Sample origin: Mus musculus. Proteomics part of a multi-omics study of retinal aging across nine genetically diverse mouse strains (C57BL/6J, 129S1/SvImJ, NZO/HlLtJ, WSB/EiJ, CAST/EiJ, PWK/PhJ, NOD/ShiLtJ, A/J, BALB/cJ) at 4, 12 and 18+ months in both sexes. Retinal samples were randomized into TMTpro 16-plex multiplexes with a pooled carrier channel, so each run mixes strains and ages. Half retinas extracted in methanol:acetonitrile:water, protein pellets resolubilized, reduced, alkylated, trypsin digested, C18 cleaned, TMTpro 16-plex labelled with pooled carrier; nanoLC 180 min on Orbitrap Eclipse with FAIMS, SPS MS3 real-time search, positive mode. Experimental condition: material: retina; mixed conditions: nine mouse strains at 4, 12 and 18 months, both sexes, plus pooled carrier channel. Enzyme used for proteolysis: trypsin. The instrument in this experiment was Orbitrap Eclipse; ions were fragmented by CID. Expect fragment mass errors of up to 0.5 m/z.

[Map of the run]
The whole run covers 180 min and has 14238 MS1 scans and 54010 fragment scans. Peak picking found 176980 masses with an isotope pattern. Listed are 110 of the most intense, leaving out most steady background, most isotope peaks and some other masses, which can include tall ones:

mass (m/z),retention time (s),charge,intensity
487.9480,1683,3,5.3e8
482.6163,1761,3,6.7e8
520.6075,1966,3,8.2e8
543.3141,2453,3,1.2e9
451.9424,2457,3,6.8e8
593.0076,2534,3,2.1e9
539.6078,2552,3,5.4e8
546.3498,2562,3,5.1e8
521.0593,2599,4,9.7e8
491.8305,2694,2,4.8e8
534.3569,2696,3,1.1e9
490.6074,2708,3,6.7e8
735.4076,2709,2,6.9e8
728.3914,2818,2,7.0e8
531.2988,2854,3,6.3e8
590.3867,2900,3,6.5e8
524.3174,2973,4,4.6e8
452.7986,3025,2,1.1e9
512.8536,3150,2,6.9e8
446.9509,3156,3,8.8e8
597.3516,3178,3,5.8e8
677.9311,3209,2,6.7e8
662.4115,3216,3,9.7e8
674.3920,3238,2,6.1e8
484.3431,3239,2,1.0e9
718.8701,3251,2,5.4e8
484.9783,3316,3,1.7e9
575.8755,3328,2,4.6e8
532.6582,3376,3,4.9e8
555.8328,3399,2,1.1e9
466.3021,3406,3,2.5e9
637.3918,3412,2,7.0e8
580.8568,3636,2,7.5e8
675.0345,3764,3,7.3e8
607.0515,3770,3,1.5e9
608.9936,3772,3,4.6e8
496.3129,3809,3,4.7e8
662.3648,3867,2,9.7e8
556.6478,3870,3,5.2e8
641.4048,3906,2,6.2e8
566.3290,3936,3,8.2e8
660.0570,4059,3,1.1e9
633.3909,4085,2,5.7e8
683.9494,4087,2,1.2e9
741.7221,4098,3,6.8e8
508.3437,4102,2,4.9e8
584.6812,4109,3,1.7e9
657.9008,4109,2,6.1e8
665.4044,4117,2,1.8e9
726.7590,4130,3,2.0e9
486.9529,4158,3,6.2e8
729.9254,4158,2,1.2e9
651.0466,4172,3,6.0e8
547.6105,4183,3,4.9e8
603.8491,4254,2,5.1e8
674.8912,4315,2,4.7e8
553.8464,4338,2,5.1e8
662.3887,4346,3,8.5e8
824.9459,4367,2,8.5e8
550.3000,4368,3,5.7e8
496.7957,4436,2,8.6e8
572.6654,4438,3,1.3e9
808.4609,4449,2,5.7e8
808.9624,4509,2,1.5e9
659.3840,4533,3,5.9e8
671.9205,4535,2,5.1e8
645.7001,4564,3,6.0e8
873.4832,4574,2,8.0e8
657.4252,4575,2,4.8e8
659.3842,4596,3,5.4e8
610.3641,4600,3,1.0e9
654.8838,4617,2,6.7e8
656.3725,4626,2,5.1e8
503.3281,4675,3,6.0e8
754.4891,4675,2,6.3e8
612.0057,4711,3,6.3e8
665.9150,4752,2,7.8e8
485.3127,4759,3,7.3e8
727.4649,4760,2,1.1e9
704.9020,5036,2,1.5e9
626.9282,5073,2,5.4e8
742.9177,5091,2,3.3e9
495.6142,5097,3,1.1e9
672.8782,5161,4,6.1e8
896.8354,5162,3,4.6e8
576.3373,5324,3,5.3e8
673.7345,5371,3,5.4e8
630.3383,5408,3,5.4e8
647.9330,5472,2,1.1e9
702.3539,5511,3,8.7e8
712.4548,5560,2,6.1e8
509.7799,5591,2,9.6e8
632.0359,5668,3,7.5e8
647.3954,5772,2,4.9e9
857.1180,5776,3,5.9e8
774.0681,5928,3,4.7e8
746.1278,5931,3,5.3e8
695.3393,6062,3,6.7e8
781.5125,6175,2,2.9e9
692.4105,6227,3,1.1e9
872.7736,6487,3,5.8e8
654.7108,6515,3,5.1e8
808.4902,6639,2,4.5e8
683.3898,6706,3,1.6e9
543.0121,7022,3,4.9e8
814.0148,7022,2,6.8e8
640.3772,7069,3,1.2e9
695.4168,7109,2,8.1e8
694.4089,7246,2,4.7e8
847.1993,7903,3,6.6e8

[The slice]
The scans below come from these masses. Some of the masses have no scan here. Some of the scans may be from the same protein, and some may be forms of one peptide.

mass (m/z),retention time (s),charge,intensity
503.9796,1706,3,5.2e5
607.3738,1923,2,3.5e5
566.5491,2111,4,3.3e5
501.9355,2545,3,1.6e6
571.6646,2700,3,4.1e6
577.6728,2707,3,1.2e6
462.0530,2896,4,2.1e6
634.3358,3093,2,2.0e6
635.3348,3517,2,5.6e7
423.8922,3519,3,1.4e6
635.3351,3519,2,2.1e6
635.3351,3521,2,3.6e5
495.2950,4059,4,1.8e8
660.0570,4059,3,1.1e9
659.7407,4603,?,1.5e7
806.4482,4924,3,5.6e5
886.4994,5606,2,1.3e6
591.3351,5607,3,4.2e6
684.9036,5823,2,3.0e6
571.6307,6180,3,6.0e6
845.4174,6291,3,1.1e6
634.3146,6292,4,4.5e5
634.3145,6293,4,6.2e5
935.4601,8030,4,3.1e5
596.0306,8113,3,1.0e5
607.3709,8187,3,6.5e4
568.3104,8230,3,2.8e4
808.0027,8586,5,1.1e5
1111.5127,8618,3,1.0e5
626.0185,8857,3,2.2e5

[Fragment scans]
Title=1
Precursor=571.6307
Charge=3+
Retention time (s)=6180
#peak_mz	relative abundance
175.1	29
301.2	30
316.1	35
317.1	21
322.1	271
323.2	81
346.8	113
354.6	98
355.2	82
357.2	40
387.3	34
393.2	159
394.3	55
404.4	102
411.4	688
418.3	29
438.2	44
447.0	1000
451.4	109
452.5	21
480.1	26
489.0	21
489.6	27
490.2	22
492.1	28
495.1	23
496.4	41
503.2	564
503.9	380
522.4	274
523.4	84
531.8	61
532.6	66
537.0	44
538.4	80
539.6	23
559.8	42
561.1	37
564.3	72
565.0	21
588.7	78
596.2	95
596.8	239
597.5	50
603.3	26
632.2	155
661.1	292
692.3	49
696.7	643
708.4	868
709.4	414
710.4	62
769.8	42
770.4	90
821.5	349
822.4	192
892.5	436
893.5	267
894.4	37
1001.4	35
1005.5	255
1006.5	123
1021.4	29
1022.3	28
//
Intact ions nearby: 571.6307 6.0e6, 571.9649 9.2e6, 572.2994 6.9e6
Ranking:
  [+304.2071]-VC[+57.0215]QEAIWEAFR - 99%
Protein: Interphotoreceptor matrix proteoglycan 2 (Impg2, Q80XH2)
Fragment assignments:
* 322.1 = y2
* 354.6 = y5²⁺
* 393.2 = y3
* 394.3 = y3 M+1
* 404.4 = b1
* 411.4 = y6²⁺
* 447.0 = y7²⁺ or b5²⁺
* 503.2 = b6²⁺
* 522.4 = y4
* 523.4 = y4 M+1
* 564.3 = b2
* 596.8 = b7²⁺
* 661.1 = b8²⁺
* 692.3 = b3
* 696.7 = b9²⁺
* 708.4 = y5
* 709.4 = y5 M+1
* 821.5 = y6 or b4
* 892.5 = y7 or b5
* 1005.5 = b6
* 1006.5 = b6 M+1

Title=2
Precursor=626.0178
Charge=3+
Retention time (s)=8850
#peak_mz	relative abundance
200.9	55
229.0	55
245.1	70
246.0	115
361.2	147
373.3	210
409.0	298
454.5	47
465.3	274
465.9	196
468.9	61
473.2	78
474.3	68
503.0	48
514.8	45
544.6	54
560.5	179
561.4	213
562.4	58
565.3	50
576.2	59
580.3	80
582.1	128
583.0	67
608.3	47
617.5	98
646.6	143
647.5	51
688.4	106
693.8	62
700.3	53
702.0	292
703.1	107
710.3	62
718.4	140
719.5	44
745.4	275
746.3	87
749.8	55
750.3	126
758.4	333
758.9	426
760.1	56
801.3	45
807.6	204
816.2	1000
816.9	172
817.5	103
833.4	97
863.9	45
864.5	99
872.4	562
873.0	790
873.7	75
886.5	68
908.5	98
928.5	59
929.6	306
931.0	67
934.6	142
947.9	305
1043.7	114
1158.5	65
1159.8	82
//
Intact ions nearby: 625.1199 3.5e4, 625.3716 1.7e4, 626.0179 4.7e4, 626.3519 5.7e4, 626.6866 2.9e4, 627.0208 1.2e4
Ranking:
  [+304.2071]-VEIVAINDPFIDLN - 99%
Protein: Glyceraldehyde-3-phosphate dehydrogenase (Gapdh, P16858)
Fragment assignments:
* 246.0 = y2
* 361.2 = y3
* 373.3 = b4²⁺
* 409.0 = b5²⁺
* 465.3 = b6²⁺ or y8-H2O²⁺
* 646.6 = b3
* 647.5 = b3 M+1
* 702.0 = b10²⁺
* 718.4 = y6
* 719.5 = y6 M+1
* 745.4 = b4
* 746.3 = b4 M+1
* 758.4 = b11²⁺
* 816.2 = b12²⁺
* 833.4 = y7
* 873.0 = b13²⁺
* 929.6 = b6
* 1043.7 = b7

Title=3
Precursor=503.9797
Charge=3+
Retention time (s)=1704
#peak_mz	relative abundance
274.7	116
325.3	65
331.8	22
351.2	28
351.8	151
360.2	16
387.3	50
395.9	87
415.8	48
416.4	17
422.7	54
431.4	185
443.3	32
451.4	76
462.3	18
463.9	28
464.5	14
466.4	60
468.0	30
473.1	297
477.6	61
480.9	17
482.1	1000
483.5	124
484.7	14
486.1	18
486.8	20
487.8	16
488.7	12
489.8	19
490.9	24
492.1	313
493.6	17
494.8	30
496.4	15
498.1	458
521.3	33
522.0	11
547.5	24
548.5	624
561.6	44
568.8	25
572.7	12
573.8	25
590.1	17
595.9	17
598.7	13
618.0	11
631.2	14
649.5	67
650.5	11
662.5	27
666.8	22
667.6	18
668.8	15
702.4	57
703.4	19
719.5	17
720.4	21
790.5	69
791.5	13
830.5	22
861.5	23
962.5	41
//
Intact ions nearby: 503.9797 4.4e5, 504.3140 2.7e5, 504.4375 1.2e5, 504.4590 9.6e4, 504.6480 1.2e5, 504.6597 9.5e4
Ranking: unassigned

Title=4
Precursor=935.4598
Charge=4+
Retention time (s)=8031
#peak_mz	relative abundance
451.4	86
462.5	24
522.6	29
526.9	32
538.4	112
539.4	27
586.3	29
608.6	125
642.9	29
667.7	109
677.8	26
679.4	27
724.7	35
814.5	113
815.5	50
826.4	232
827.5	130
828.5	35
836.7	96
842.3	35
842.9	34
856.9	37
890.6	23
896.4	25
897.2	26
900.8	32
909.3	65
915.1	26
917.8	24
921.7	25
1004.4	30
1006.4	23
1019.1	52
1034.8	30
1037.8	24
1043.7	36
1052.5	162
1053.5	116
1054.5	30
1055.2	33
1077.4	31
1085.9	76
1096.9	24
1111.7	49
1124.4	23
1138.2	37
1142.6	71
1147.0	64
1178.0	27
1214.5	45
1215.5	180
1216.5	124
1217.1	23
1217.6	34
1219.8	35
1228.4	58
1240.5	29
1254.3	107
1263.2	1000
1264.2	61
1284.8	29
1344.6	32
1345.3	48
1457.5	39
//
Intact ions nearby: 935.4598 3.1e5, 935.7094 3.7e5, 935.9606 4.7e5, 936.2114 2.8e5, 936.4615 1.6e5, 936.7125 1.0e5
Ranking:
  [+304.2071]-TIC[+57.0215]FPEYPGSNTYEDAAAYIQTQFESK[+304.2071] - 99%
Protein: Guanine nucleotide-binding protein G(o) subunit alpha (Gnao1, P18872)
Fragment assignments:
* 451.4 = y1
* 538.4 = y2
* 539.4 = y2 M+1
* 608.6 = b7²⁺
* 679.4 = b3
* 814.5 = y4
* 815.5 = y4 M+1
* 826.4 = b4
* 827.5 = b4 M+1
* 836.7 = b12²⁺
* 1043.7 = y6
* 1052.5 = b6
* 1053.5 = b6 M+1
* 1215.5 = b7
* 1216.5 = b7 M+1

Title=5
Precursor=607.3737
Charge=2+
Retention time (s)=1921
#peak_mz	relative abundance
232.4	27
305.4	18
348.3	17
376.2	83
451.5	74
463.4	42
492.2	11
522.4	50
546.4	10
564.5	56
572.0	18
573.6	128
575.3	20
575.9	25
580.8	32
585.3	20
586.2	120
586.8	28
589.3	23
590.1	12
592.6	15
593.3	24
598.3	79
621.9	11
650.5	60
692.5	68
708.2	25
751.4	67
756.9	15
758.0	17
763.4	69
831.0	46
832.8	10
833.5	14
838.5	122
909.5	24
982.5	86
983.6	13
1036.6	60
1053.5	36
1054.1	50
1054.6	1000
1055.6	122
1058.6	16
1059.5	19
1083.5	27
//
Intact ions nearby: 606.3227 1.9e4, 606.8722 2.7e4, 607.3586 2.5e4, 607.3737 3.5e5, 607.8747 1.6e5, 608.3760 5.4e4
Ranking:
  [+304.2071]-ASTGAAK[+304.2071] - 99%
Protein: Glyceraldehyde-3-phosphate dehydrogenase (Gapdh, P16858)
Fragment assignments:
* 376.2 = b1 or y5²⁺
* 451.5 = y1
* 463.4 = b2
* 522.4 = y2
* 564.5 = b3
* 593.3 = y3
* 650.5 = y4
* 692.5 = b5
* 751.4 = y5
* 763.4 = b6
* 838.5 = y6

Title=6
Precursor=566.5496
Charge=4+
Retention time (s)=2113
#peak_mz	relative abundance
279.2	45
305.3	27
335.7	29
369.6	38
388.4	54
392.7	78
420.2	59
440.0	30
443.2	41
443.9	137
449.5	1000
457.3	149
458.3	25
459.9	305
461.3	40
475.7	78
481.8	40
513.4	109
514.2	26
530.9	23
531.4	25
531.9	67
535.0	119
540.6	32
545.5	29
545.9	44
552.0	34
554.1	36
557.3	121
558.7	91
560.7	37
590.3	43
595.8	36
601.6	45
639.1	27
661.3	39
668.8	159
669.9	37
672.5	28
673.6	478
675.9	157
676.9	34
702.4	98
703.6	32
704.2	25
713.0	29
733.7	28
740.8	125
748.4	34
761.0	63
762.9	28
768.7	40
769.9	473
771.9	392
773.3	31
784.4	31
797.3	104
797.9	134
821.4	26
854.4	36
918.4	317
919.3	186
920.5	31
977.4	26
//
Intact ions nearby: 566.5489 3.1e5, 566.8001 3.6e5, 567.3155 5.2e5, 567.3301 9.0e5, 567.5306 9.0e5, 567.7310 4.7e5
Ranking:
  [+304.2071]-DHLNEK[+304.2071]PC[+57.0215]AEAGSAR - 99%
Protein: Transmembrane protein 41B (Tmem41b, Q8K1A5)
Fragment assignments:
* 420.2 = b1
* 443.2 = y5-H2O
* 457.3 = b5²⁺
* 459.9 = y9²⁺
* 461.3 = y5
* 535.0 = b8³⁺
* 557.3 = b2
* 558.7 = b9³⁺
* 590.3 = y6
* 661.3 = y7
* 673.6 = b6²⁺ or b13³⁺
* 675.9 = y10²⁺
* 740.8 = y11²⁺
* 784.4 = b4
* 797.3 = y12²⁺
* 821.4 = y8
* 918.4 = y9
* 919.3 = y9 M+1

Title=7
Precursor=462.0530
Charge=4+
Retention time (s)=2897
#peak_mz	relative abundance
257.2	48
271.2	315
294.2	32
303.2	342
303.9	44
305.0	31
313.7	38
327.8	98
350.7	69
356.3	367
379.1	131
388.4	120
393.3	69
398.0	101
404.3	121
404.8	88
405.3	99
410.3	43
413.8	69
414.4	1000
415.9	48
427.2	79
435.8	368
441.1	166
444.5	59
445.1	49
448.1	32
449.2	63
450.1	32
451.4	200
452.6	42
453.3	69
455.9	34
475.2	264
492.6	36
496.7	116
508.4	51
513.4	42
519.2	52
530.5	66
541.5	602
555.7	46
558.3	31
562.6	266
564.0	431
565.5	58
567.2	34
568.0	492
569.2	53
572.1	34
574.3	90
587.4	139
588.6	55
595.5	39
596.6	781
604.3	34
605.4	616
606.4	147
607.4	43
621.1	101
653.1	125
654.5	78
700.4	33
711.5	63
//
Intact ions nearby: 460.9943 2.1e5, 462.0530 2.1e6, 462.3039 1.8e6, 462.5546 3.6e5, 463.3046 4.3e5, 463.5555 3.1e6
Ranking:
  [+304.2071]-VHIGPK[+304.2071]PGK[+304.2071] - 99%
Protein: Arginyl-tRNA--protein transferase 1 (Ate1, Q9Z2A5)
Fragment assignments:
* 271.2 = b2²⁺
* 303.2 = y3²⁺
* 327.8 = b3²⁺
* 356.3 = b4²⁺
* 379.1 = y5³⁺
* 398.0 = y6³⁺
* 404.3 = b1
* 404.8 = b5²⁺
* 414.4 = b6³⁺
* 435.8 = y7³⁺
* 451.4 = y1
* 508.4 = y2
* 513.4 = a2
* 541.5 = b2
* 568.0 = y5²⁺
* 587.4 = y3-H2O or y6-H2O²⁺
* 596.6 = y6²⁺
* 605.4 = y3
* 606.4 = y3 M+1
* 621.1 = b6²⁺
* 653.1 = y7²⁺
* 654.5 = b3
* 711.5 = b4

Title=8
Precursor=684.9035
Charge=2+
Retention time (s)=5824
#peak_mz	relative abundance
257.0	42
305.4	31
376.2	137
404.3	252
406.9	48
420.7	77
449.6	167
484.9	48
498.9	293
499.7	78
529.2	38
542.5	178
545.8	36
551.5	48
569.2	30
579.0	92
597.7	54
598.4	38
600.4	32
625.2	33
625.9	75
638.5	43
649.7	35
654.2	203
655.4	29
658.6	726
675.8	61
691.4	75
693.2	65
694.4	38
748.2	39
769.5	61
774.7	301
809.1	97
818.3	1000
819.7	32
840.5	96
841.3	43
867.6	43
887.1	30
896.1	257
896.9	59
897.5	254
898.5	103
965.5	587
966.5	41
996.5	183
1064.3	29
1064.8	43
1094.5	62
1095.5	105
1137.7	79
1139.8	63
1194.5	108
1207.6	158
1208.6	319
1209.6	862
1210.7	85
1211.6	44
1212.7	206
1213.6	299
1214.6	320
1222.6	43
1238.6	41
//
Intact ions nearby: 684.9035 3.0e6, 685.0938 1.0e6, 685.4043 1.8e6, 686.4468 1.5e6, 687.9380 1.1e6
Ranking:
  [+304.2071]-VFSMAGVVVR - 99%
Protein: Heterogeneous nuclear ribonucleoprotein M (Hnrnpm, Q9D0E1)
Fragment assignments:
* 376.2 = a1
* 404.3 = b1
* 551.5 = b2
* 600.4 = y6
* 638.5 = b3
* 769.5 = b4
* 818.3 = y8
* 840.5 = b5
* 841.3 = b5 M+1
* 897.5 = b6
* 898.5 = b6 M+1
* 965.5 = y9
* 966.5 = y9 M+1
* 996.5 = b7
* 1095.5 = b8
* 1194.5 = b9

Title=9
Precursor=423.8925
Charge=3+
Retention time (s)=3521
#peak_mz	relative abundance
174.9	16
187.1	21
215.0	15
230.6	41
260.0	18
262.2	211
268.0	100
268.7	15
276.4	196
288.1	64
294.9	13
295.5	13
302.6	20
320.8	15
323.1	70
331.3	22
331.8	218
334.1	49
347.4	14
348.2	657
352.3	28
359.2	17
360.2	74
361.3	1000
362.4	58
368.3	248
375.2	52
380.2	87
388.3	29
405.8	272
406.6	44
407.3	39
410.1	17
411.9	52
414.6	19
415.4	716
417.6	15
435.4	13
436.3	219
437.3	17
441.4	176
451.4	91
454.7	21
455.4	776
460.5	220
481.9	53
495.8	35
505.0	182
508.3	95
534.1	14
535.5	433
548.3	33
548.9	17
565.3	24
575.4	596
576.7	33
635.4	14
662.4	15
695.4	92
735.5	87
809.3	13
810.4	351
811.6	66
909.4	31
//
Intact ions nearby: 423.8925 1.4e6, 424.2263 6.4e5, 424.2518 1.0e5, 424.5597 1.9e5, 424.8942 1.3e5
Ranking:
  [+304.2071]-MVC[+57.0215]DVVSR - 99%
Protein: Guanine nucleotide-binding protein G(o) subunit alpha (Gnao1, P18872)
Fragment assignments:
* 230.6 = y4²⁺
* 262.2 = y2
* 348.2 = b3²⁺
* 361.3 = y3
* 362.4 = y3 M+1
* 368.3 = y6²⁺
* 405.8 = b4²⁺
* 436.3 = b1
* 437.3 = b1 M+1
* 455.4 = b5²⁺
* 495.8 = b6-H2O²⁺
* 505.0 = b6²⁺
* 535.5 = b2
* 548.3 = b7²⁺
* 575.4 = y5
* 695.4 = b3
* 735.5 = y6
* 810.4 = b4
* 811.6 = b4 M+1
* 909.4 = b5

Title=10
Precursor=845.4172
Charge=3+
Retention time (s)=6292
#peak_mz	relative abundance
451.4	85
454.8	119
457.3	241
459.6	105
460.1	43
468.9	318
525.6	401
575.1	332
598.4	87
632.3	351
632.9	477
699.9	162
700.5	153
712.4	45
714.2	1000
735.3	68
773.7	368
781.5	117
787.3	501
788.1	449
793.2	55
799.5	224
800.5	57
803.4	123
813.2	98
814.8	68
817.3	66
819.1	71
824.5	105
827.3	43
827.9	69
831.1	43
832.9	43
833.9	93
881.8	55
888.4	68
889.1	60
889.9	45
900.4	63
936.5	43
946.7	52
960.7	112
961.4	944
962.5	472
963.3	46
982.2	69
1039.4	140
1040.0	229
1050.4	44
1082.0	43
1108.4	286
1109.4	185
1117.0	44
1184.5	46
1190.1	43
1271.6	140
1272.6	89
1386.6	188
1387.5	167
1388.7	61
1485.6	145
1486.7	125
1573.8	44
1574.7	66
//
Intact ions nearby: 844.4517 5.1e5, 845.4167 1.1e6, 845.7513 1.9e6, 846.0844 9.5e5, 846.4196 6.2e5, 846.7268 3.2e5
Ranking:
  [+304.2071]-IMYSHLVDYFPEYDGPQR - 99%
Protein: Guanine nucleotide-binding protein G(q) subunit alpha (Gnaq, P21279)
Fragment assignments:
* 457.3 = y4
* 468.9 = b5²⁺
* 525.6 = b6²⁺
* 575.1 = b7²⁺
* 632.3 = b8²⁺
* 712.4 = b3
* 714.2 = b9²⁺
* 735.3 = y6
* 781.5 = b4-H2O
* 787.3 = b10²⁺
* 799.5 = b4
* 800.5 = b4 M+1
* 900.4 = b12²⁺
* 936.5 = b5
* 961.4 = y8
* 962.5 = y8 M+1
* 982.2 = b13²⁺
* 1040.0 = b14²⁺
* 1108.4 = y9
* 1109.4 = y9 M+1
* 1271.6 = y10
* 1272.6 = y10 M+1
* 1386.6 = y11
* 1387.5 = y11 M+1
* 1485.6 = y12
* 1486.7 = y12 M+1
* 1573.8 = b10

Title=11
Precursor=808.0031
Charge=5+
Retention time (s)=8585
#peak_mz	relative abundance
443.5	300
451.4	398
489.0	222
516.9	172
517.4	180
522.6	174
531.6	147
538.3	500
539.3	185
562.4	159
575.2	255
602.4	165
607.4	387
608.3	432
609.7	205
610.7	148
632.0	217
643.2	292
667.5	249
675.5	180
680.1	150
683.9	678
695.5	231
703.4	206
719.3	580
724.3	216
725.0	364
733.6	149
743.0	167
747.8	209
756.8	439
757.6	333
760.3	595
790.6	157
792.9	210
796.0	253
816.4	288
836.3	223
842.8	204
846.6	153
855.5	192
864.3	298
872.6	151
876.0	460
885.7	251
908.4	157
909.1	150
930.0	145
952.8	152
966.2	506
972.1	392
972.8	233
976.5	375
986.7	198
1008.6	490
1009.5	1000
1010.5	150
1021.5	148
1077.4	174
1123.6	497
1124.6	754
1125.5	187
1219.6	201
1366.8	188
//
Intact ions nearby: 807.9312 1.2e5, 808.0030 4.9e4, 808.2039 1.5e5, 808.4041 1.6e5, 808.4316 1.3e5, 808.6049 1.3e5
Against scan 4, the neutral mass is about 297.17 Da heavier. Recurring here: that scan's y1 and y2. Shifted by that mass: scan 4's b3 to 976.5 (b6 here), b4 to 1123.6 (b7 here).
Ranking:
  [+304.2071]-SPLTIC[+57.0215]FPEYPGSNTYEDAAAYIQTQFESK[+304.2071] - 90%
Protein: Guanine nucleotide-binding protein G(o) subunit alpha (Gnao1, P18872)
Fragment assignments:
* 451.4 = y1
* 538.3 = y2
* 539.3 = y2 M+1
* 602.4 = b3
* 667.5 = y3
* 703.4 = b4
* 816.4 = b5
* 976.5 = b6
* 1123.6 = b7

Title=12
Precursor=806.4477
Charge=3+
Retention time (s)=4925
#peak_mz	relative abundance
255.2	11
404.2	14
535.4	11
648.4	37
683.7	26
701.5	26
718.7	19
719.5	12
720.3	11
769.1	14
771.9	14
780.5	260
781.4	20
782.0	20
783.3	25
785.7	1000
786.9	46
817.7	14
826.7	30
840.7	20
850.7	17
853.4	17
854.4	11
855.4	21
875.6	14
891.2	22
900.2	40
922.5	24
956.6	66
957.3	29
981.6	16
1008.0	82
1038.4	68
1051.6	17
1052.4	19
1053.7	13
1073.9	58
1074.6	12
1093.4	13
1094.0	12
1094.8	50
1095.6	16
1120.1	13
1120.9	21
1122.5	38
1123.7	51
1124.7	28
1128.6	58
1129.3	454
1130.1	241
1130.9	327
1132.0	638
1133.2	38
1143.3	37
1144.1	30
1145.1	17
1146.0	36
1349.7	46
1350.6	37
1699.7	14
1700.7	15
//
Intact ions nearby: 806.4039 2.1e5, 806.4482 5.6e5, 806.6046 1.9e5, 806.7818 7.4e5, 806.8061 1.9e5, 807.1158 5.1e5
Ranking:
  [+304.2071]-VASRPGPVPEAAQSFLYAPR - 90%
Protein: Myosin-14 (Myh14, Q6URW6)
Fragment assignments:
* 683.7 = b11²⁺
* 701.5 = b4-NH3
* 783.3 = b13²⁺
* 826.7 = b14²⁺
* 855.4 = b6-NH3
* 891.2 = b15-H2O²⁺
* 900.2 = b15²⁺
* 956.6 = b16²⁺
* 1008.0 = y19²⁺
* 1038.4 = b17²⁺
* 1073.9 = b18²⁺
* 1123.7 = y10
* 1124.7 = y10 M+1
* 1349.7 = y12
* 1350.6 = y12 M+1

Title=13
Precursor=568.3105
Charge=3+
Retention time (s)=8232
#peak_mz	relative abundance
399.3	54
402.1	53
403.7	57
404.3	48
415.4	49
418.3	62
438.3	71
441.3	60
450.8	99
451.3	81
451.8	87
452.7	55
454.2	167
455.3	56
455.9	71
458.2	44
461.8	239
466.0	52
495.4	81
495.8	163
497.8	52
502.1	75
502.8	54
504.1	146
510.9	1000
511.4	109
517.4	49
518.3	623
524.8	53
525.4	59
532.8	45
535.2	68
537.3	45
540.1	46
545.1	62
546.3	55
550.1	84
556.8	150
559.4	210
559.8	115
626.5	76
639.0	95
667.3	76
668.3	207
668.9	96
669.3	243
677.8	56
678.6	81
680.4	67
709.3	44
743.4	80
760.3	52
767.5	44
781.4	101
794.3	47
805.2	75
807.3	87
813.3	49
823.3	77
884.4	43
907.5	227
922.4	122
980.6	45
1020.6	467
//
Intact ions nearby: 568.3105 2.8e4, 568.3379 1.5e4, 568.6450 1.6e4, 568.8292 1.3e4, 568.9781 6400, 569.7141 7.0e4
Ranking:
  [+304.2071]-LVYQNIFTAMQA - 85%
  something else - 15%
Protein: Guanine nucleotide-binding protein G(q) subunit alpha (Gnaq, P21279) (or a close relative)
Fragment assignments:
* 418.3 = b1
* 504.1 = y5-NH3
* 517.4 = b2
* 518.3 = b6²⁺
* 668.3 = y6
* 668.9 = b9-H2O²⁺
* 680.4 = b3
* 781.4 = y7
* 807.3 = b11²⁺
* 922.4 = b5

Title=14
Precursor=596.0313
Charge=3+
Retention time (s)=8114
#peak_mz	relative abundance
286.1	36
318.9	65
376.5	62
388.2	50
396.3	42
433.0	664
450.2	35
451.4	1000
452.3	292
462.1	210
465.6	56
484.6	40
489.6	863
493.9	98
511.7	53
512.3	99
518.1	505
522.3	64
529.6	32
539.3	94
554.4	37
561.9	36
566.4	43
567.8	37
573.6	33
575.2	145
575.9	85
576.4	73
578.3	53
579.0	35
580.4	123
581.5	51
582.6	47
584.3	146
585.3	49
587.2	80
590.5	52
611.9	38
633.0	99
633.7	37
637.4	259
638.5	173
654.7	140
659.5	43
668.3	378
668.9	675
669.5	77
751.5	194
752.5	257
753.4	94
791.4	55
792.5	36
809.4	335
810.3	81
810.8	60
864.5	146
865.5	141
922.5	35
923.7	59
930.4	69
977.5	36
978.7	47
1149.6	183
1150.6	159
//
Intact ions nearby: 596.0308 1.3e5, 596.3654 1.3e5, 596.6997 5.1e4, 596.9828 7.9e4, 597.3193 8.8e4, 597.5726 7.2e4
Ranking:
  [+304.2071]-VYALLLGDWK[+304.2071] - 99%
Protein: Constitutive coactivator of peroxisome proliferator-activated receptor gamma (Fam120b, Q6RI63)
Fragment assignments:
* 433.0 = b5²⁺
* 451.4 = y1
* 452.3 = y1 M+1
* 462.1 = y5²⁺
* 489.6 = b6²⁺
* 518.1 = b7²⁺ or y6²⁺
* 539.3 = a2
* 575.2 = b8²⁺ or y7²⁺
* 637.4 = y2
* 659.5 = b9-H2O²⁺
* 668.3 = b9²⁺
* 751.5 = b4
* 752.5 = y3
* 753.4 = y3 M+1
* 791.4 = y4-H2O
* 809.4 = y4
* 810.3 = y4 M+1
* 864.5 = b5
* 922.5 = y5
* 977.5 = b6
* 1149.6 = b8
* 1150.6 = b8 M+1

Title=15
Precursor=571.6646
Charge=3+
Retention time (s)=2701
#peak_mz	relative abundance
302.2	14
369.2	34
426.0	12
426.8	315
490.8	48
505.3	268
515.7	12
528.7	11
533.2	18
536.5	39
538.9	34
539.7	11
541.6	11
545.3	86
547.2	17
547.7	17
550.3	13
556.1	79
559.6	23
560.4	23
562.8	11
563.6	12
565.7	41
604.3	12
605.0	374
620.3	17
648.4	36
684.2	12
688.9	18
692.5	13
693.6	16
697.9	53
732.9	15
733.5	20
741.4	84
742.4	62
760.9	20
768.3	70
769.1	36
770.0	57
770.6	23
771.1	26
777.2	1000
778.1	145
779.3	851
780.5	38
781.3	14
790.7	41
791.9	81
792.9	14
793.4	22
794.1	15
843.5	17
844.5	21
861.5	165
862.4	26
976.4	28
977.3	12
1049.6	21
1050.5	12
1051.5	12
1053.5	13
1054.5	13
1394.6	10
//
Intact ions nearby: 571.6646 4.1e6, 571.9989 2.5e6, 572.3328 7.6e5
Ranking:
  [+304.2071]-K[+304.2071]DQLDSVSGR - 99%
Protein: DmX-like protein 2 (Dmxl2, Q8BPN8)
Fragment assignments:
* 369.2 = b1²⁺
* 426.8 = b2²⁺
* 490.8 = b3²⁺
* 505.3 = y5
* 605.0 = b5²⁺
* 648.4 = b6²⁺
* 697.9 = b7²⁺
* 741.4 = b8²⁺
* 760.9 = b9-H2O²⁺
* 770.0 = b9²⁺
* 844.5 = y8-NH3
* 861.5 = y8
* 862.4 = y8 M+1
* 976.4 = y9
* 977.3 = y9 M+1

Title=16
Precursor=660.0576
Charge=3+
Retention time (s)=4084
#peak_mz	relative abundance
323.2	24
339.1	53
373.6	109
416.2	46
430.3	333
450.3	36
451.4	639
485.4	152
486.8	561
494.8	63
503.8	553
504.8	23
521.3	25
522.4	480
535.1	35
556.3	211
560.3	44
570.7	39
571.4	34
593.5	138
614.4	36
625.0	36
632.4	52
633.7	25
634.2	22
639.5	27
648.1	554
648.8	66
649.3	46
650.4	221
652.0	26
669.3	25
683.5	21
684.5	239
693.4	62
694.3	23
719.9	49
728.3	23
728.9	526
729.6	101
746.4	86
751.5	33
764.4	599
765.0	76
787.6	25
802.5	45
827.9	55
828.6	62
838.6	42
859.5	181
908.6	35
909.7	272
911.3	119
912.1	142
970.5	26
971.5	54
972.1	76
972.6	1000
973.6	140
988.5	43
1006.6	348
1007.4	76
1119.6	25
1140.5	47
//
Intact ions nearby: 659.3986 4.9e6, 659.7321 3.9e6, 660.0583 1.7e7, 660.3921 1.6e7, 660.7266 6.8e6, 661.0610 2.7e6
Against scan 5, the neutral mass is about 764.42 Da heavier. Recurring here: that scan's y1, y2, y3, y4, y5 and y6.
Ranking:
  [+304.2071]-GAAQNIIPASTGAAK[+304.2071] - 99%
Protein: Glyceraldehyde-3-phosphate dehydrogenase (Gapdh, P16858)
Fragment assignments:
* 430.3 = b6²⁺
* 451.4 = y1
* 486.8 = b7²⁺
* 503.8 = y8²⁺
* 522.4 = y2
* 560.3 = y9²⁺
* 593.5 = y3
* 650.4 = y4
* 684.5 = b12-H2O²⁺
* 693.4 = b12²⁺
* 728.9 = b13²⁺
* 746.4 = b5
* 751.5 = y5
* 764.4 = b14²⁺
* 838.6 = y6
* 859.5 = b6
* 909.7 = y7
* 972.6 = b7
* 973.6 = b7 M+1
* 1006.6 = y8
* 1007.4 = y8 M+1

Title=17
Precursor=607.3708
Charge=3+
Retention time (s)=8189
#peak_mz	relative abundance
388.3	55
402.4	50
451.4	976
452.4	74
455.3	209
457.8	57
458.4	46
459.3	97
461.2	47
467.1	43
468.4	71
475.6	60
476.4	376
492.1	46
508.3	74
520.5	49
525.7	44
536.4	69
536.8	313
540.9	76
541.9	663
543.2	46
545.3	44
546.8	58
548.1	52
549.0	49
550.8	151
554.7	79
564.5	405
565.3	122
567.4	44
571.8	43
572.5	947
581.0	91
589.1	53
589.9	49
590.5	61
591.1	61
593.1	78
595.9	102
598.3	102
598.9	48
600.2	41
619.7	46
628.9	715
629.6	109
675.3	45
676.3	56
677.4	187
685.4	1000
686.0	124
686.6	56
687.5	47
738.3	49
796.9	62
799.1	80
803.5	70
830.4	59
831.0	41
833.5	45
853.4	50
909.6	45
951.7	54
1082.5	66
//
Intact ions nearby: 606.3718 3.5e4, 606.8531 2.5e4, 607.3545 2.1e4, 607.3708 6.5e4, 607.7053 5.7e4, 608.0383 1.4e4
Ranking:
  [+304.2071]-FFPNVYALLK[+304.2071] - 99%
Protein: 52 kDa repressor of the inhibitor of the protein kinase (Thap12, Q9CUX1)
Fragment assignments:
* 451.4 = y1
* 455.3 = b5²⁺
* 536.8 = b6²⁺
* 564.5 = y2
* 565.3 = y2 M+1
* 572.5 = b7²⁺
* 628.9 = b8²⁺
* 677.4 = y3
* 685.4 = b9²⁺ or y9²⁺
* 909.6 = b5

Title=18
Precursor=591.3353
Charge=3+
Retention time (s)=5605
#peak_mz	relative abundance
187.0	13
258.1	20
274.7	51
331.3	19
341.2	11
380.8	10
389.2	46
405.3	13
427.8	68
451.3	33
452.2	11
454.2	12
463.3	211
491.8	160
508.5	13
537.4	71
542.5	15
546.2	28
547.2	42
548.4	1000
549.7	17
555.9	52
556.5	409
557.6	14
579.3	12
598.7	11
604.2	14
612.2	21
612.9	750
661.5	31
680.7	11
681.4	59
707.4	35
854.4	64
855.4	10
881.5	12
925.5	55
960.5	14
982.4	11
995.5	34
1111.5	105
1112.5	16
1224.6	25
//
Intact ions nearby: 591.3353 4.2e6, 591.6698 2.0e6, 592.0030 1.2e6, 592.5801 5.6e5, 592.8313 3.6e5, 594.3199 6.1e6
Ranking:
  [+304.2071]-MAEAFAGEIPK[+304.2071] - 99%
Protein: AP-2 complex subunit alpha-2 (Ap2a2, P17427)
Fragment assignments:
* 274.7 = y2²⁺
* 427.8 = b5²⁺
* 451.3 = y1
* 452.2 = y1 M+1
* 463.3 = b6²⁺
* 491.8 = b7²⁺
* 547.2 = b8-H2O²⁺
* 548.4 = y2
* 556.5 = b8²⁺
* 612.9 = b9²⁺
* 661.5 = y3
* 707.4 = b4
* 854.4 = b5
* 855.4 = b5 M+1
* 925.5 = b6
* 1111.5 = b8
* 1112.5 = b8 M+1
* 1224.6 = b9

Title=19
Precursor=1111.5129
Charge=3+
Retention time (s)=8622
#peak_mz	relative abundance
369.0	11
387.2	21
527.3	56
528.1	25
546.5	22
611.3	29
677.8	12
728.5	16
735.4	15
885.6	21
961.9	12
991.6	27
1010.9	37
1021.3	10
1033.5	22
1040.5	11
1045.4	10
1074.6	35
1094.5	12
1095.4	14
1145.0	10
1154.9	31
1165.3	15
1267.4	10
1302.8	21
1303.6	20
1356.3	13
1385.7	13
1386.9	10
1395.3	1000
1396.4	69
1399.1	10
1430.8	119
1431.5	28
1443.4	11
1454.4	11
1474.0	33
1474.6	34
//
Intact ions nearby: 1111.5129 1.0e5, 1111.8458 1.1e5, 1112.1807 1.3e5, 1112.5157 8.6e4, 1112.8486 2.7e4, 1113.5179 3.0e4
Ranking:
  [+42.0106]-ASWSAPSPSLVEYFEGQTSFQC[+57.0215]GYC[+57.0215]K[+304.2071] - 60%
  something else - 40%
Protein: Arginyl-tRNA--protein transferase 1 (Ate1, Q9Z2A5), if the peptide is right
Fragment assignments:
* 387.2 = b3
* 527.3 = b5-H2O
* 611.3 = y2
* 991.6 = y5
* 1302.8 = y19²⁺
* 1474.0 = y23²⁺

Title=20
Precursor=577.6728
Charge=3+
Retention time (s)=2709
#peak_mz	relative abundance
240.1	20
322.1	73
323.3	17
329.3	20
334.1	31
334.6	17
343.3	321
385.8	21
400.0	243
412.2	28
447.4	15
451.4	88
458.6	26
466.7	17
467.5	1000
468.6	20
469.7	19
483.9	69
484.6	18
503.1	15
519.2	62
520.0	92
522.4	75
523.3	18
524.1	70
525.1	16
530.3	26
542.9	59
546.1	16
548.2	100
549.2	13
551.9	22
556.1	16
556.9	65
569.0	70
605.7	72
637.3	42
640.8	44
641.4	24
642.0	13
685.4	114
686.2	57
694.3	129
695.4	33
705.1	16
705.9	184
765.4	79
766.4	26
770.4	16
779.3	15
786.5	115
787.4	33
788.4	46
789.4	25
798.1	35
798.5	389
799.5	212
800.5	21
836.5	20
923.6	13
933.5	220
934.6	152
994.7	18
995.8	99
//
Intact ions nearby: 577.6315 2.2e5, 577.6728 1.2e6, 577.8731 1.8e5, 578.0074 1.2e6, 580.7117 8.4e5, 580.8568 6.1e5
Ranking:
  [+304.2071]-AATHIPAAGDAK[+304.2071] - 99%
Protein: Band 4.1-like protein 5 (Epb41l5, Q8BGS1)
Fragment assignments:
* 343.3 = b4²⁺
* 400.0 = b5²⁺
* 451.4 = y1
* 467.5 = y7²⁺
* 483.9 = b7²⁺
* 519.2 = b8²⁺
* 522.4 = y2
* 523.3 = y2 M+1
* 530.3 = b3-H2O
* 548.2 = b3
* 549.2 = b3 M+1
* 637.3 = y3
* 640.8 = b11²⁺
* 685.4 = b4
* 686.2 = b4 M+1
* 694.3 = y4
* 695.4 = y4 M+1
* 765.4 = y5
* 766.4 = y5 M+1
* 798.5 = b5
* 799.5 = b5 M+1
* 836.5 = y6
* 933.5 = y7
* 934.6 = y7 M+1

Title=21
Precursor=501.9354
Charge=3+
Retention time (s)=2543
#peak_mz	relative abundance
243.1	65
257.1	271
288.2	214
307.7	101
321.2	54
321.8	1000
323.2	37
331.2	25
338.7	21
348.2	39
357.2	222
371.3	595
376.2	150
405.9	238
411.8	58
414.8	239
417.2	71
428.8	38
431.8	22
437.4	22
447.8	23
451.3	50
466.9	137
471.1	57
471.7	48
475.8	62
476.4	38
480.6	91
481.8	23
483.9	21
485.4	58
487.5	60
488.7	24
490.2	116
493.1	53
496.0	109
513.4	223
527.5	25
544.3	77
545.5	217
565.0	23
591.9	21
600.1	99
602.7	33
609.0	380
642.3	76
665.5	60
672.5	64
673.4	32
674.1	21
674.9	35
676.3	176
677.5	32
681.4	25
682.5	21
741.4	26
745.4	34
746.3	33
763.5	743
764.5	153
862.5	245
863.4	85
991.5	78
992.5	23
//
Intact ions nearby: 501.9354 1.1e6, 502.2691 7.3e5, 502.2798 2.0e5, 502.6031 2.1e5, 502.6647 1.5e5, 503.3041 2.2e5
Ranking:
  [+304.2071]-AHEVSMQELR - 99%
Protein: Myosin-14 (Myh14, Q6URW6)
Fragment assignments:
* 257.1 = b2²⁺
* 288.2 = y2
* 321.8 = b3²⁺
* 338.7 = y5²⁺
* 348.2 = a1
* 371.3 = b4²⁺
* 376.2 = b1
* 405.9 = b5-H2O²⁺
* 414.8 = b5²⁺
* 417.2 = y3
* 431.8 = y7²⁺
* 480.6 = b6²⁺
* 485.4 = a2
* 513.4 = b2
* 545.5 = y4
* 565.0 = y9²⁺
* 600.1 = b8-H2O²⁺
* 609.0 = b8²⁺
* 642.3 = b3
* 665.5 = b9²⁺
* 676.3 = y5
* 677.5 = y5 M+1
* 741.4 = b4
* 763.5 = y6
* 764.5 = y6 M+1
* 862.5 = y7
* 863.4 = y7 M+1
* 991.5 = y8
* 992.5 = y8 M+1

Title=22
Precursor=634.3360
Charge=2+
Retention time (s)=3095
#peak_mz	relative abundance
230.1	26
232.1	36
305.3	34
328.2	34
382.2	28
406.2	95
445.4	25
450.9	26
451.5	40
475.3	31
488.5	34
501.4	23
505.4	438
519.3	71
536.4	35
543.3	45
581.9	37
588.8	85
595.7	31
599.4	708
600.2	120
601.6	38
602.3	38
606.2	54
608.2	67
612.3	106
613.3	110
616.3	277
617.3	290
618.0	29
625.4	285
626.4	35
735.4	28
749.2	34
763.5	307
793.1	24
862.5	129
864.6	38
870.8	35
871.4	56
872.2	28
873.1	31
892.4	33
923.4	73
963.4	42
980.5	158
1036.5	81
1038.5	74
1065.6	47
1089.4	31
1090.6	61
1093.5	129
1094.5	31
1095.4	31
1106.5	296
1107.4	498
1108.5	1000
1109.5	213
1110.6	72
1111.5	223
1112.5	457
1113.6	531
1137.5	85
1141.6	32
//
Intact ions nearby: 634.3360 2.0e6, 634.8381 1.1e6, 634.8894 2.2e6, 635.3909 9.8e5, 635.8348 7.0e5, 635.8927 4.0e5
Ranking:
  [+304.2071]-TLDEC[+57.0215]GLR - 99%
Protein: DmX-like protein 2 (Dmxl2, Q8BPN8)
Fragment assignments:
* 328.2 = y3-NH3
* 406.2 = b1
* 501.4 = b2-H2O
* 505.4 = y4
* 519.3 = b2
* 616.3 = b3-H2O or y5-H2O
* 617.3 = y5-NH3 or b3-NH3
* 625.4 = parent-H2O²⁺
* 735.4 = a4
* 749.2 = y6
* 763.5 = b4
* 862.5 = y7
* 923.4 = b5
* 980.5 = b6
* 1065.6 = a7
* 1093.5 = b7
* 1094.5 = b7 M+1

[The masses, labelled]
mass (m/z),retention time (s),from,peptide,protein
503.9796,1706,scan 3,unknown,-
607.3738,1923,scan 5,[+304.2071]-ASTGAAK[+304.2071],Gapdh
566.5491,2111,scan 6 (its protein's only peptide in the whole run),[+304.2071]-DHLNEK[+304.2071]PC[+57.0215]AEAGSAR,Tmem41b (rests on one peptide)
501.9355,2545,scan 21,[+304.2071]-AHEVSMQELR,Myh14
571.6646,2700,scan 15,[+304.2071]-K[+304.2071]DQLDSVSGR,Dmxl2
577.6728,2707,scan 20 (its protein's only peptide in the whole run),[+304.2071]-AATHIPAAGDAK[+304.2071],Epb41l5 (rests on one peptide)
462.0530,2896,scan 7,[+304.2071]-VHIGPK[+304.2071]PGK[+304.2071],Ate1
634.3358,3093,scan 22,[+304.2071]-TLDEC[+57.0215]GLR,Dmxl2
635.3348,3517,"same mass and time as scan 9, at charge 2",[+304.2071]-MVC[+57.0215]DVVSR,Gnao1
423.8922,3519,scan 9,[+304.2071]-MVC[+57.0215]DVVSR,Gnao1
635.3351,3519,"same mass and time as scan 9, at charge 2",[+304.2071]-MVC[+57.0215]DVVSR,Gnao1
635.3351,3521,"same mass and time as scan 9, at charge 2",[+304.2071]-MVC[+57.0215]DVVSR,Gnao1
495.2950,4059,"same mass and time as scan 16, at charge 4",[+304.2071]-GAAQNIIPASTGAAK[+304.2071],Gapdh
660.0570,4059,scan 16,[+304.2071]-GAAQNIIPASTGAAK[+304.2071],Gapdh
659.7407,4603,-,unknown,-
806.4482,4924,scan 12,[+304.2071]-VASRPGPVPEAAQSFLYAPR,Myh14
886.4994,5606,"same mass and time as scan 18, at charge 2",[+304.2071]-MAEAFAGEIPK[+304.2071],Ap2a2
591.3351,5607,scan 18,[+304.2071]-MAEAFAGEIPK[+304.2071],Ap2a2
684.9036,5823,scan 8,[+304.2071]-VFSMAGVVVR,Hnrnpm
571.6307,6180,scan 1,[+304.2071]-VC[+57.0215]QEAIWEAFR,Impg2
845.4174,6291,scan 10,[+304.2071]-IMYSHLVDYFPEYDGPQR,Gnaq
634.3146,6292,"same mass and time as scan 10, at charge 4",[+304.2071]-IMYSHLVDYFPEYDGPQR,Gnaq
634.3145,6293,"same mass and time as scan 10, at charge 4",[+304.2071]-IMYSHLVDYFPEYDGPQR,Gnaq
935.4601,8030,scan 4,[+304.2071]-TIC[+57.0215]FPEYPGSNTYEDAAAYIQTQFESK[+304.2071],Gnao1
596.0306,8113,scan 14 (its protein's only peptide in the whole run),[+304.2071]-VYALLLGDWK[+304.2071],Fam120b (rests on one peptide)
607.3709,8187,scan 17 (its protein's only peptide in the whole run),[+304.2071]-FFPNVYALLK[+304.2071],Thap12 (rests on one peptide)
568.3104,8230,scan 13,[+304.2071]-LVYQNIFTAMQA,Gnaq (or a close relative)
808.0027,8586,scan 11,[+304.2071]-SPLTIC[+57.0215]FPEYPGSNTYEDAAAYIQTQFESK[+304.2071],Gnao1
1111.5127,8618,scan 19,[+42.0106]-ASWSAPSPSLVEYFEGQTSFQC[+57.0215]GYC[+57.0215]K[+304.2071] (uncertain),"Ate1, if the peptide is right"
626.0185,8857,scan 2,[+304.2071]-VEIVAINDPFIDLN,Gapdh

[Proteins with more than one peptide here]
- Scans 2, 5 and 16: 3 peptides of Glyceraldehyde-3-phosphate dehydrogenase (Gapdh, P16858). These scans cover residues 26-39 and 199-213 of its 333 residues.
- Scans 4, 9 and 11: 3 peptides of Guanine nucleotide-binding protein G(o) subunit alpha (Gnao1, P18872). These scans cover residues 106-113 and 282-311 of its 354 residues.
- Scans 10 and 13: 2 peptides of Guanine nucleotide-binding protein G(q) subunit alpha (Gnaq, P21279). These scans cover residues 78-89 and 283-300 of its 359 residues. 1 of the peptides could also come from a close relative.
- Scans 12 and 21: 2 peptides of Myosin-14 (Myh14, Q6URW6). These scans cover residues 13-32 and 1210-1219 of its 2000 residues.
- Scans 15 and 22: 2 peptides of DmX-like protein 2 (Dmxl2, Q8BPN8). These scans cover residues 1560-1567 and 1920-1929 of its 3032 residues.